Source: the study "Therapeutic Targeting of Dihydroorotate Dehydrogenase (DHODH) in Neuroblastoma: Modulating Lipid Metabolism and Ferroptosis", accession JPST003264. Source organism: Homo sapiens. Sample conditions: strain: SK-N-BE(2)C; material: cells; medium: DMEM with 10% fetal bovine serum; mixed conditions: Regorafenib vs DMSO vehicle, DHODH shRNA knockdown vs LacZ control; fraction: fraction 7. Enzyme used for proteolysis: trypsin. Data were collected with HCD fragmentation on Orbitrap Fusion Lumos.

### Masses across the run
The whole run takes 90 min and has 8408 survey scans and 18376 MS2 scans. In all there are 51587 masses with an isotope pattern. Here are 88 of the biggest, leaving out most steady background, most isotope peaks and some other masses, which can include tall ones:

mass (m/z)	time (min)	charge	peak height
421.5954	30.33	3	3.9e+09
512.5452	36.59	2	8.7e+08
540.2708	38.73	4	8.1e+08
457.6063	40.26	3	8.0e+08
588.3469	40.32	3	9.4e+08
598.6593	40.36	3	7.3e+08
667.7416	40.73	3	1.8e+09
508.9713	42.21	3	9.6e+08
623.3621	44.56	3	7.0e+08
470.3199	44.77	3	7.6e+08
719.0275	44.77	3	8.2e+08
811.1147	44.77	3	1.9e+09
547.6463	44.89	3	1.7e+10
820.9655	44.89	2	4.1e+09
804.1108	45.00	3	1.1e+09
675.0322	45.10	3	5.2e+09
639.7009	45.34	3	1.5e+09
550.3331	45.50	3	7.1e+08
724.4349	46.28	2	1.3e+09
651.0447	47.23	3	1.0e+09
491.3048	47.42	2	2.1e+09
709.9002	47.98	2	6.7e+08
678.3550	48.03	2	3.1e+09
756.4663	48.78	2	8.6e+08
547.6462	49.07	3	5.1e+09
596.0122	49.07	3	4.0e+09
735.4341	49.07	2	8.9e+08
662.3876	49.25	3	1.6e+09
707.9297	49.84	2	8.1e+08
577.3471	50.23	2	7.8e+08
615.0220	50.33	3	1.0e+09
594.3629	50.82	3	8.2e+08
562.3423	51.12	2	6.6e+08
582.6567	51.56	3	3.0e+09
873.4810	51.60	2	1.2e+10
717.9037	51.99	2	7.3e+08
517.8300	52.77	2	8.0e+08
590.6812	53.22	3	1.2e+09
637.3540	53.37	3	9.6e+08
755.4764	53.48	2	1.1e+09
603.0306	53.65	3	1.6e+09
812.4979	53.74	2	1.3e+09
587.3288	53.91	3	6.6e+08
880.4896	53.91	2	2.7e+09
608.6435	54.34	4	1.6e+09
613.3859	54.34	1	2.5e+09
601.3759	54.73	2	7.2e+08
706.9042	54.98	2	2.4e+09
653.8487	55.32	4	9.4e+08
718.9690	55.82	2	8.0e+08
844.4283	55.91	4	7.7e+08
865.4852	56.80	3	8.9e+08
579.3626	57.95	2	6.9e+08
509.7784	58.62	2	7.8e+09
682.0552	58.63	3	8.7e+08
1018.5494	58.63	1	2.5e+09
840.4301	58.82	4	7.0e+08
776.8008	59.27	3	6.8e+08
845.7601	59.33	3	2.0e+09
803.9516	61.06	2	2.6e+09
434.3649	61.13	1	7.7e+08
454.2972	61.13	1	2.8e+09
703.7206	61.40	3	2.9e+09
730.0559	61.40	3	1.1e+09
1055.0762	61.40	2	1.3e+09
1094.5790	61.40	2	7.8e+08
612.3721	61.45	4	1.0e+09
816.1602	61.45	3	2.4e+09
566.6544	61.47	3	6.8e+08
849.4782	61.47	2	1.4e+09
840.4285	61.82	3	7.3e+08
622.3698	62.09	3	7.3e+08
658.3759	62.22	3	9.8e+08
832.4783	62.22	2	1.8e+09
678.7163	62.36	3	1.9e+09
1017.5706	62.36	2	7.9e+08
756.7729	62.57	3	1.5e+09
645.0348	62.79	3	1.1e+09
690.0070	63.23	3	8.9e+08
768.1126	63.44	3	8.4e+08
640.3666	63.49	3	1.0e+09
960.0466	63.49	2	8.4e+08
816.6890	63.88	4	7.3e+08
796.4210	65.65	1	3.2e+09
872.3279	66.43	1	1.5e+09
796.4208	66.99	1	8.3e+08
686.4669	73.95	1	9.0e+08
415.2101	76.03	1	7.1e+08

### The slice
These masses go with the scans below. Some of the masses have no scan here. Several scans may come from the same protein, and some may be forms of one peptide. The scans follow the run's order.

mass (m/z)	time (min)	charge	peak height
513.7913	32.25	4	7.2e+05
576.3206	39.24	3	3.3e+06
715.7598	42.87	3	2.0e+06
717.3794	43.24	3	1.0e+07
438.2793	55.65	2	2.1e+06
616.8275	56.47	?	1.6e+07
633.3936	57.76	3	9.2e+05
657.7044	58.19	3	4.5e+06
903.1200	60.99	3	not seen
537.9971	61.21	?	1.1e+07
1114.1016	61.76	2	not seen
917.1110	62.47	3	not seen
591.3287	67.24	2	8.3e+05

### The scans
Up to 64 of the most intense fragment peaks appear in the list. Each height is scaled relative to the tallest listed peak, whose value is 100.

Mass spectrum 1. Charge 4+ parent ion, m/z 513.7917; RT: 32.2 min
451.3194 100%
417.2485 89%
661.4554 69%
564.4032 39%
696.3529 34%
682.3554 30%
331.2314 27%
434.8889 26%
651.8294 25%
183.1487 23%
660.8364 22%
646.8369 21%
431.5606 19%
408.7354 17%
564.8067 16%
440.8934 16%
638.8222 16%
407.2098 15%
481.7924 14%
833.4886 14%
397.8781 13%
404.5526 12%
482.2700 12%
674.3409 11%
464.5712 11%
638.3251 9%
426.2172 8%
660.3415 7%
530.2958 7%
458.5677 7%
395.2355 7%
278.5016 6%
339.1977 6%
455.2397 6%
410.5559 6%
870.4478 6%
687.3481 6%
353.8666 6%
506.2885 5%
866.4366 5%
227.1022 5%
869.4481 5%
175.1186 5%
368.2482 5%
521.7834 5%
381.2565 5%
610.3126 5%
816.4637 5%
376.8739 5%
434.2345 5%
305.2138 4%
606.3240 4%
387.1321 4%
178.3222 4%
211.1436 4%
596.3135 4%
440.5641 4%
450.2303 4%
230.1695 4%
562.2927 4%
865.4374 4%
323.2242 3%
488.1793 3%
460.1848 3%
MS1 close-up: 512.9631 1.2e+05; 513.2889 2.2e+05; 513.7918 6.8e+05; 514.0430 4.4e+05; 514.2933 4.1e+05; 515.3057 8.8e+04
Fragment annotation:
y1 +K(+304.21): 451.3194
y2 +I: 564.4032
y3 +P: 661.4554
y3(2+): 331.2314
b4: 833.4886
b4(2+): 417.2485
b4(3+): 278.5016
b6(2+) +PE: 530.2958
b6(3+): 353.8666
b7(2+) +C(+57.02): 610.3126
b7(3+): 407.2098
b8(2+) +T: 660.8364
b8(3+): 440.8934
b9(2+) +A: 696.3529
b9(3+): 464.5712
b4-NH3: 816.4637
b4-NH3(2+): 408.7354
b6-NH3(2+): 521.7834
b8-H2O(2+): 651.8294
b9-H2O(2+): 687.3481
internal-PI-CO: 183.1487
internal-PI: 211.1436
internal-PE: 227.1022
internal-PEC(+57.02): 387.1321
internal-PEC(+57.02)T: 488.1793
cleaved tag: 305.2138
Best hit: (+304.21)-RRTDPEC(+57.02)TAPIK(+304.21)
Certainty: almost certain
Could also be: none close
Source protein: Cap-specific mRNA (nucleoside-2'-O-)-methyltransferase 1 (CMTR1, Q8N1G2)

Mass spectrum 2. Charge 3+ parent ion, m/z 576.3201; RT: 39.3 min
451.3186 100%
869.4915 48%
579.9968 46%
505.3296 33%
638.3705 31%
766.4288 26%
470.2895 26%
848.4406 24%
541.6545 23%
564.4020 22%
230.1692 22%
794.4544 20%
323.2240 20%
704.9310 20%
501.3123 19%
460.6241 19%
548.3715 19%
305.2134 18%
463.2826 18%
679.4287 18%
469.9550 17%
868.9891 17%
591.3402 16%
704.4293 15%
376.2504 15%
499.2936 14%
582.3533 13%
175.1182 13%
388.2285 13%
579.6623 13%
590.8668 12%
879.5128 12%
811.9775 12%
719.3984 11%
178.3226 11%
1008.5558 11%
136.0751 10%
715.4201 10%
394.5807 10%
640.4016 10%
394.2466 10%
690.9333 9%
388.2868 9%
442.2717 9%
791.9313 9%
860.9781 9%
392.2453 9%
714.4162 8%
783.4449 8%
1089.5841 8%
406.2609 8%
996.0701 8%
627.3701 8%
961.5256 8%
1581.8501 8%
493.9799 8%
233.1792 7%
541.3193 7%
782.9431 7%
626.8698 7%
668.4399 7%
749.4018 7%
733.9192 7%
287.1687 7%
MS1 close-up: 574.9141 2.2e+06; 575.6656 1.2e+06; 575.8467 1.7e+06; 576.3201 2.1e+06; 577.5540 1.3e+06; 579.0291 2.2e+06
Fragment annotation:
y1 +R: 175.1182
y3 +VN: 388.2285
y4 +I: 501.3123
y5 +H: 638.3705
y6 +Q: 766.4288
y7 +I: 879.5128
y8 +E: 1008.5558
b1 +(+304.21)-A: 376.2504
b2 +S: 463.2826
b3 +Q: 591.3402
b4 +Q: 719.3984
b5 +E: 848.4406
b6 +I: 961.5256
b7 +Q: 1089.5841
y6-NH3: 749.4018
cleaved tag: 305.2134
Best hit: (+304.21)-ASQQEIQHIVNR
Certainty: almost certain
Could also be: none close
Source protein: CCR4-NOT transcription complex subunit 1 (CNOT1, A5YKK6)

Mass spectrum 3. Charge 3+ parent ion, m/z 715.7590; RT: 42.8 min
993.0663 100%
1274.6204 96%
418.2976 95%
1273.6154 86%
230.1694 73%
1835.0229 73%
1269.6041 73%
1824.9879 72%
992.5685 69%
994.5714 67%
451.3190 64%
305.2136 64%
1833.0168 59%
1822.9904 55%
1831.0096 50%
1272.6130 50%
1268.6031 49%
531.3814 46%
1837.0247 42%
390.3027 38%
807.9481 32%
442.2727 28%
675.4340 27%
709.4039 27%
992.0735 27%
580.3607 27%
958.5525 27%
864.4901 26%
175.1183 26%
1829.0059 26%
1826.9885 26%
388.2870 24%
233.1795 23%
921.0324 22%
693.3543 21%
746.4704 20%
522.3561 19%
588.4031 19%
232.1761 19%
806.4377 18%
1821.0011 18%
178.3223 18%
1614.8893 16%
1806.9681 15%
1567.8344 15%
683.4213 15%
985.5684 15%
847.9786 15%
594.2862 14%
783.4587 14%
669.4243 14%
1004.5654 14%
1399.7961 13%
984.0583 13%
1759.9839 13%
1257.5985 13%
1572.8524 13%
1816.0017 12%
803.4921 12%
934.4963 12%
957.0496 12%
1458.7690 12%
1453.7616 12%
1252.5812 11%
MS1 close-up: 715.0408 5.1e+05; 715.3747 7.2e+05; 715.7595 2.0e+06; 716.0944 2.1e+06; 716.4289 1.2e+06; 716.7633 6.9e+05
Fragment annotation:
y1 +K(+304.21): 451.3190
y2 +E: 580.3607
y3 +E: 709.4039
y7: 1399.7961
y10 +GSA: 1614.8893
y10(2+): 807.9481
y11(2+) +L: 864.4901
b1 +(+304.21)-L: 418.2976
b2 +L: 531.3814
b3 +G: 588.4031
b4 +S: 675.4340
b5 +A: 746.4704
b6 +G: 803.4921
b8 +SN: 1004.5654
b10(2+) +K(+304.21)E: 783.4587
b11(2+) +E: 847.9786
a1: 390.3027
cleaved tag: 305.2136
Best hit: (+304.21)-LLGSAGSNK(+304.21)EEK(+304.21)
Certainty: almost certain
Could also be: none close
Source protein: Ribosome quality control complex subunit NEMF (NEMF, O60524)

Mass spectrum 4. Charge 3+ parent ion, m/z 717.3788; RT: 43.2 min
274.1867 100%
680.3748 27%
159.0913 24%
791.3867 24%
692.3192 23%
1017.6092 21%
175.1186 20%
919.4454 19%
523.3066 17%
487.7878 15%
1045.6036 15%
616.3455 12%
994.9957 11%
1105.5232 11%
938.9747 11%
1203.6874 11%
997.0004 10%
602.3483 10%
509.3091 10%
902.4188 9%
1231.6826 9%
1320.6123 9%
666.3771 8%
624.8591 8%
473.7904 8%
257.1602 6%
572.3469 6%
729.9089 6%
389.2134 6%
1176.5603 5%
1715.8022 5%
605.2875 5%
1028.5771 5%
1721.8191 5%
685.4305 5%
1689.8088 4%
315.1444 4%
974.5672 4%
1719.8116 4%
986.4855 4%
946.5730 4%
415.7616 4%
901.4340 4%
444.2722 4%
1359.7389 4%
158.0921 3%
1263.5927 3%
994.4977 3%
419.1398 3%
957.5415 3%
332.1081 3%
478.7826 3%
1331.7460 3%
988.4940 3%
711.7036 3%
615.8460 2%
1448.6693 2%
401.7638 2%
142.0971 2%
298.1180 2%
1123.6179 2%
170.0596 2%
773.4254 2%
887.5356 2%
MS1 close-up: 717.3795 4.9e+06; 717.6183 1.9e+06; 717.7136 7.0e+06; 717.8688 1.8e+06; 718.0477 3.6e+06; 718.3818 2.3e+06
Fragment annotation:
y1 +R: 175.1186
y2 +V: 274.1867
y3 +D: 389.2134
y5 +SE: 605.2875
y6 +S: 692.3192
y7 +V: 791.3867
y8 +Q: 919.4454
y9 +W: 1105.5232
y10 +A: 1176.5603
y11 +S: 1263.5927
y12 +G: 1320.6123
y13 +Q: 1448.6693
y16 +GAL: 1689.8088
b5(2+): 415.7616
b6 +G: 887.5356
b6(2+): 444.2722
b7 +S: 974.5672
b7(2+): 487.7878
b8 +A: 1045.6036
b8(2+): 523.3066
b9 +W: 1231.6826
b9(2+): 616.3455
b10 +Q: 1359.7389
b10(2+): 680.3748
b11(2+) +V: 729.9089
b12(2+) +S: 773.4254
b15(2+) +SED: 938.9747
y1-NH3: 158.0921
y2-NH3: 257.1602
y8-H2O: 901.4340
y8-NH3: 902.4188
b3-NH3: 572.3469
b4-NH3: 685.4305
b7-NH3: 957.5415
b7-H2O(2+): 478.7826
b8-NH3: 1028.5771
a7: 946.5730
a8: 1017.6092
a9: 1203.6874
a10: 1331.7460
precursor-NH3(3+): 711.7036
internal-WQ: 315.1444
internal-SED: 332.1081
internal-SSED: 419.1398
Imm-W: 159.0913
Best hit: (+304.21)-RGALQGSAWQVSSEDVR
Certainty: almost certain
Could also be: none close
Source protein: Ribosomal biogenesis protein LAS1L (LAS1L, Q9Y4W2)

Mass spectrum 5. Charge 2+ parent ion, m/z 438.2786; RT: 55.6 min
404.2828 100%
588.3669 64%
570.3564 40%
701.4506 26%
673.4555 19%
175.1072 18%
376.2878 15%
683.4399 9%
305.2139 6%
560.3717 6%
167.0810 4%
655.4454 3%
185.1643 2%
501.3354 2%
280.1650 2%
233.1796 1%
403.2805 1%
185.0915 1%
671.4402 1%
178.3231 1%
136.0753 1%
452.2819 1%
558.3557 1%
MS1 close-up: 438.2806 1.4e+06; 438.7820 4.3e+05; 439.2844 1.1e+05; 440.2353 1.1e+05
Fragment annotation: none
Best hit: none found

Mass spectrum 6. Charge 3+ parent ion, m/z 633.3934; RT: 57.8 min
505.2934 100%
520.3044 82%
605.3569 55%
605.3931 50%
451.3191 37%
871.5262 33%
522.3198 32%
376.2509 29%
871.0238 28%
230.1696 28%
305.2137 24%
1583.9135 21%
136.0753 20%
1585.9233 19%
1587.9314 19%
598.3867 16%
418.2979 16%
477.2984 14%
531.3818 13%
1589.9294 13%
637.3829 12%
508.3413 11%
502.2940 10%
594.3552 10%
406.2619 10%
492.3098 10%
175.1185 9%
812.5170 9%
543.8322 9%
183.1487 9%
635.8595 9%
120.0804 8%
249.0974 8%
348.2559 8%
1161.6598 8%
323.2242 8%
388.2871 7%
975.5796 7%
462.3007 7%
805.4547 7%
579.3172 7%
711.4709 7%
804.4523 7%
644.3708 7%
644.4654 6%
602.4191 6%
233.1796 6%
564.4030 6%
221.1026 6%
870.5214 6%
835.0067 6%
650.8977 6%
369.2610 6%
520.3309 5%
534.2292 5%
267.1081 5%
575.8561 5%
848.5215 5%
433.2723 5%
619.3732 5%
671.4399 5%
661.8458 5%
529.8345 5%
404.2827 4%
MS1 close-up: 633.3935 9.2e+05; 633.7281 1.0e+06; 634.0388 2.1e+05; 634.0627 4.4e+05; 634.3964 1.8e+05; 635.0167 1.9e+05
Fragment annotation:
y1 +K(+304.21): 451.3191
y2 +F: 598.3867
y3 +I: 711.4709
y4 +T: 812.5170
y5 +Y: 975.5796
y6 +W: 1161.6598
b1(2+) +(+304.21)-K(+304.21): 369.2610
b2(2+) +W: 462.3007
b3(2+) +Y: 543.8322
b4(2+) +T: 594.3552
b5(2+) +I: 650.8977
Imm-F: 120.0804
Imm-Y: 136.0753
cleaved tag: 305.2137
Best hit: (+304.21)-K(+304.21)WYTIFK(+304.21)
Certainty: almost certain
Could also be: none close
Source protein: Ubiquitin-like protein 5 (UBL5, Q9BZL1)

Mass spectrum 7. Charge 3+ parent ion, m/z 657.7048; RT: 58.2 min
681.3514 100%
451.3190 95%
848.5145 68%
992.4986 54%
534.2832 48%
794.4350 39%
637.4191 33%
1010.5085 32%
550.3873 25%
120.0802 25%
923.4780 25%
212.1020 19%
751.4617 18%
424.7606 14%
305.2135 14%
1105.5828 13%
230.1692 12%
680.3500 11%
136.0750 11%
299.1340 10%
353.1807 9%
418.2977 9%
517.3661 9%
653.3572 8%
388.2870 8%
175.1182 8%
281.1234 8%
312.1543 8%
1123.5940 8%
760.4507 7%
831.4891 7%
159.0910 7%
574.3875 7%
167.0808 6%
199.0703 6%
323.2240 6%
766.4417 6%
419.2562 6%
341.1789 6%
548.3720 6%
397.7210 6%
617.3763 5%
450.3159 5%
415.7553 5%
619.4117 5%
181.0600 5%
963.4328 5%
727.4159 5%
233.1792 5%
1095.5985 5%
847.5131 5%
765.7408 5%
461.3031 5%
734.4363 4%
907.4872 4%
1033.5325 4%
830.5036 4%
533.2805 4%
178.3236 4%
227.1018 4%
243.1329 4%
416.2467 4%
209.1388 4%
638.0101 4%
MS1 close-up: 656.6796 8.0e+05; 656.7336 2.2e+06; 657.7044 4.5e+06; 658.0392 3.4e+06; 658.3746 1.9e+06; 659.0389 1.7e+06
Fragment annotation:
y1 +K(+304.21): 451.3190
y2 +V: 550.3873
y3 +S: 637.4191
y4 +N: 751.4617
y5 +P: 848.5145
y5(2+): 424.7606
b1 +(+304.21)-N: 419.2562
b2 +D: 534.2832
b3 +F: 681.3514
b4 +I: 794.4350
b5 +E: 923.4780
b6 +S: 1010.5085
b7 +L: 1123.5940
y3-H2O: 619.4117
y4-NH3: 734.4363
y5-H2O: 830.5036
y5-NH3: 831.4891
y5-H2O(2+): 415.7553
y5-NH3(2+): 416.2467
b6-H2O: 992.4986
b7-H2O: 1105.5828
a3: 653.3572
a4: 766.4417
a7: 1095.5985
internal-PN: 212.1020
internal-IE: 243.1329
internal-PNS-H2O: 281.1234
internal-PNS: 299.1340
Imm-F: 120.0802
cleaved tag: 305.2135
Best hit: (+304.21)-NDFIESLPNSVK(+304.21)
Certainty: almost certain
Could also be: none close
Source protein: Nucleosome assembly protein 1-like 5 (NAP1L5, Q96NT1)

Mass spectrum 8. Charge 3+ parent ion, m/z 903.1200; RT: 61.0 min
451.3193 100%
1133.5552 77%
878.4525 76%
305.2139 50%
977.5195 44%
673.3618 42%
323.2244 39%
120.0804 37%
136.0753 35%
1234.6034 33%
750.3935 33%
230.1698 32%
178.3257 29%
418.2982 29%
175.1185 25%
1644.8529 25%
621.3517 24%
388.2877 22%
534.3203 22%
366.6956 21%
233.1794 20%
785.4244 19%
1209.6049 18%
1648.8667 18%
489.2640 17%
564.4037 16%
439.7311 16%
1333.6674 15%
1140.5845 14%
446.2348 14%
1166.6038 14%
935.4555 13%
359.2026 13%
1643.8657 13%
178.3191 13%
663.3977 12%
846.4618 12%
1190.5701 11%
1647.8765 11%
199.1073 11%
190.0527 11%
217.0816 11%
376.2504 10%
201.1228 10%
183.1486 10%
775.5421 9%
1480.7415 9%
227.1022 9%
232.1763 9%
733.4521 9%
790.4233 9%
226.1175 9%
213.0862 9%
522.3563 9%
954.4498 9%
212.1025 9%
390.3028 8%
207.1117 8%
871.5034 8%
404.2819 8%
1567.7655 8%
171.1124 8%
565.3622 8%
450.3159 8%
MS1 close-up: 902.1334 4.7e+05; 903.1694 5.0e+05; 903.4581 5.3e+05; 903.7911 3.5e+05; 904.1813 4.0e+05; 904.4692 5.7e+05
Fragment annotation:
y1 +R: 175.1185
y3 +PS: 359.2026
y4 +S: 446.2348
y6 +QV: 673.3618
y8 +FD: 935.4555
y10 +PT: 1133.5552
y11 +T: 1234.6034
y12 +V: 1333.6674
y13 +F: 1480.7415
y14 +S: 1567.7655
b2 +(+304.21)-TQ: 534.3203
b3 +S: 621.3517
b4 +E: 750.3935
b5 +Q: 878.4525
b6 +V: 977.5195
b7 +Y: 1140.5845
b8-H2O: 1209.6049
internal-TP-CO: 171.1124
internal-TP: 199.1073
internal-VT: 201.1228
internal-SE: 217.0816
Imm-F: 120.0804
Imm-Y: 136.0753
cleaved tag: 305.2139
Best hit: (+304.21)-TQSEQVYSFVTPTFDQVSPSR
Certainty: almost certain
Could also be: none close
Source protein: Plexin-A3 (PLXNA3, P51805)

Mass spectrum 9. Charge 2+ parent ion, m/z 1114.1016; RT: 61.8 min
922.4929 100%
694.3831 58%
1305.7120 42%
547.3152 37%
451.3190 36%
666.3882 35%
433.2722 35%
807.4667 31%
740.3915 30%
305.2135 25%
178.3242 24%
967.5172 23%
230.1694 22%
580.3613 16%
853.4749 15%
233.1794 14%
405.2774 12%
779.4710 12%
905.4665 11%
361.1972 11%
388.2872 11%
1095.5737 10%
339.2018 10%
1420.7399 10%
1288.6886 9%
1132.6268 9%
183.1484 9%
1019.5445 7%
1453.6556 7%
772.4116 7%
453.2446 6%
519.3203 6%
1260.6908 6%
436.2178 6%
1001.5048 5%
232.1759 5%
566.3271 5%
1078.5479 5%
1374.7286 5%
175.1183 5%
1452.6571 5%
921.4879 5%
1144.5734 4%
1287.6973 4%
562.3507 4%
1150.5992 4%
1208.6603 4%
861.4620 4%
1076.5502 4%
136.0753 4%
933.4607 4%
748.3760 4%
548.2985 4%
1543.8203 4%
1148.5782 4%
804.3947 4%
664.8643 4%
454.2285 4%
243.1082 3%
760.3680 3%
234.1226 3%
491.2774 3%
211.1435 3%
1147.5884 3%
Fragment annotation:
y1 +K(+304.21): 451.3190
y2 +E: 580.3613
y3 +C(+57.02): 740.3915
y4 +L: 853.4749
y5 +N: 967.5172
y6 +Q: 1095.5737
y7 +L: 1208.6603
y8 +P: 1305.7120
y9 +D: 1420.7399
b1 +(+304.21)-Q: 433.2722
b2 +N: 547.3152
b3 +F: 694.3831
b4 +I: 807.4667
b5 +D: 922.4929
b6 +P: 1019.5445
b7 +L: 1132.6268
b8 +Q: 1260.6908
b9 +N: 1374.7286
y2-H2O: 562.3507
y6-NH3: 1078.5479
y8-H2O: 1287.6973
y8-NH3: 1288.6886
b5-NH3: 905.4665
a1: 405.2774
a2: 519.3203
a3: 666.3882
a4: 779.4710
internal-PL-CO: 183.1484
internal-PL: 211.1435
internal-QN: 243.1082
internal-PLQ: 339.2018
internal-PLQN: 453.2446
internal-DPLQ: 454.2285
internal-PLQNL: 566.3271
cleaved tag: 305.2135
Best hit: (+304.21)-QNFIDPLQNLC(+57.02)EK(+304.21)
Certainty: almost certain
Could also be: none close
Source protein: Endophilin-A2 (SH3GL1, Q99961)

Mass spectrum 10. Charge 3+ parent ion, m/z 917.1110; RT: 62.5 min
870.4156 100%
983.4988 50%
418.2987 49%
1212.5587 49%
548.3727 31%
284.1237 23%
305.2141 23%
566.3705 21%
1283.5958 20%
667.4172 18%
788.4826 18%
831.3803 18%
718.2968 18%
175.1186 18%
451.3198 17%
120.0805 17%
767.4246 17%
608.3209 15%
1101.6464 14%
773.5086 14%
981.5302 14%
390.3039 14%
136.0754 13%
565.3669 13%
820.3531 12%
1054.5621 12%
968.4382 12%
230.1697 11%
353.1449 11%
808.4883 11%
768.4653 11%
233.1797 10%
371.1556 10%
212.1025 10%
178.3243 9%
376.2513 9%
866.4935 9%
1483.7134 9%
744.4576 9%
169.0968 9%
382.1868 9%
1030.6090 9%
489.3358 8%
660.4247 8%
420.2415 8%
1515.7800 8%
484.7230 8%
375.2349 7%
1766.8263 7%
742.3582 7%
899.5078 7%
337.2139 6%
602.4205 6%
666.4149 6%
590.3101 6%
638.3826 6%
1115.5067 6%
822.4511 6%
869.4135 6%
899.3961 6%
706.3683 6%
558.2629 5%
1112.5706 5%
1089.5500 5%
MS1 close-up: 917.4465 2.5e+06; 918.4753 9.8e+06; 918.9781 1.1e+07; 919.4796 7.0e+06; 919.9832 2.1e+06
Fragment annotation:
y1 +R: 175.1186
y4 +YYG: 558.2629
y5 +C(+57.02): 718.2968
y6 +I: 831.3803
y7 +H: 968.4382
y7(2+): 484.7230
y8 +F: 1115.5067
y9 +P: 1212.5587
y10 +A: 1283.5958
y12 +SI: 1483.7134
y12(2+): 742.3582
y15 +PAD: 1766.8263
b1 +(+304.21)-D: 420.2415
b3 +ST: 608.3209
b5 +FD: 870.4156
b6 +L: 983.4988
b3-H2O: 590.3101
internal-PA: 169.0968
internal-PAD: 284.1237
internal-PADS: 371.1556
internal-PFH: 382.1868
Imm-F: 120.0805
Imm-Y: 136.0754
cleaved tag: 305.2141
Best hit: (+304.21)-DSTFDLPADSIAPFHIC(+57.02)YYGR
Certainty: almost certain
Could also be: none close
Source protein: Cap-specific mRNA (nucleoside-2'-O-)-methyltransferase 1 (CMTR1, Q8N1G2)

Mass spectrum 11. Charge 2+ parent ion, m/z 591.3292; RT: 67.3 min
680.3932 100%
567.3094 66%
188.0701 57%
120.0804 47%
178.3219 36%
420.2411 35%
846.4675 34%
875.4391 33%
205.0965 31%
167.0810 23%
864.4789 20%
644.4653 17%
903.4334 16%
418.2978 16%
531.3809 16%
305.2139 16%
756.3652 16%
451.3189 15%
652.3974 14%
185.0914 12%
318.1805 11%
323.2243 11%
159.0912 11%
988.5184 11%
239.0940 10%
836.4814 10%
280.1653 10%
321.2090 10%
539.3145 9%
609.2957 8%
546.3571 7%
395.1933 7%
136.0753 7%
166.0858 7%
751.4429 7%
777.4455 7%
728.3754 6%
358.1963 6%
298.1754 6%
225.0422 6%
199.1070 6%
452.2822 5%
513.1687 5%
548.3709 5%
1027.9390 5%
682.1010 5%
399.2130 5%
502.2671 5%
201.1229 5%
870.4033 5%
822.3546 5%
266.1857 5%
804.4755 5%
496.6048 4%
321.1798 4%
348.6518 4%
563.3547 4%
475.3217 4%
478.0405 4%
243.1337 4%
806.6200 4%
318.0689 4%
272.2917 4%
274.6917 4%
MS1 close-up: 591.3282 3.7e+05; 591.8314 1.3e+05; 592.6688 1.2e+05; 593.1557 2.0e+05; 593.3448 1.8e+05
Fragment annotation:
y1 +W: 205.0965
y2 +L: 318.1805
y4 +PS: 502.2671
b1 +(+304.21)-D: 420.2411
b2 +F: 567.3094
b3 +L: 680.3932
b4 +P: 777.4455
b5 +S: 864.4789
b5-H2O: 846.4675
a2: 539.3145
a3: 652.3974
a5: 836.4814
internal-PS-H2O: 167.0810
internal-PS: 185.0914
internal-SL: 201.1229
internal-LPS-H2O: 280.1653
internal-LPS: 298.1754
Imm-F: 120.0804
Imm-W: 159.0912
cleaved tag: 305.2139
Best hit: (+304.21)-DFLPSLW
Certainty: almost certain
Could also be: none close
Source protein: MMS19 nucleotide excision repair protein homolog (MMS19, Q96T76)

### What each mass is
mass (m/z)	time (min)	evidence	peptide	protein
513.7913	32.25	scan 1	(+304.21)-RRTDPEC(+57.02)TAPIK(+304.21)	CMTR1
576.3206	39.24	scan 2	(+304.21)-ASQQEIQHIVNR	CNOT1
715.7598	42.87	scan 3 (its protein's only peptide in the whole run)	(+304.21)-LLGSAGSNK(+304.21)EEK(+304.21)	NEMF (rests on one peptide)
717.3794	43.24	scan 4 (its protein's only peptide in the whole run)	(+304.21)-RGALQGSAWQVSSEDVR	LAS1L (rests on one peptide)
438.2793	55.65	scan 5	unassigned	-
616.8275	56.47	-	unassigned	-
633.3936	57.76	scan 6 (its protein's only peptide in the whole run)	(+304.21)-K(+304.21)WYTIFK(+304.21)	UBL5 (rests on one peptide)
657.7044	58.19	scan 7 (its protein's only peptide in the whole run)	(+304.21)-NDFIESLPNSVK(+304.21)	NAP1L5 (rests on one peptide)
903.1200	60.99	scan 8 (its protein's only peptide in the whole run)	(+304.21)-TQSEQVYSFVTPTFDQVSPSR	PLXNA3 (rests on one peptide)
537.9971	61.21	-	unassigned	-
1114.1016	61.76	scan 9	(+304.21)-QNFIDPLQNLC(+57.02)EK(+304.21)	SH3GL1
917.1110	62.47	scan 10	(+304.21)-DSTFDLPADSIAPFHIC(+57.02)YYGR	CMTR1
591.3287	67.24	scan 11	(+304.21)-DFLPSLW	MMS19

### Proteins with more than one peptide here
- Scans 1 and 10: 2 peptides of Cap-specific mRNA (nucleoside-2'-O-)-methyltransferase 1 (CMTR1, Q8N1G2). These scans cover residues 3-14 and 778-798 of its 835 residues.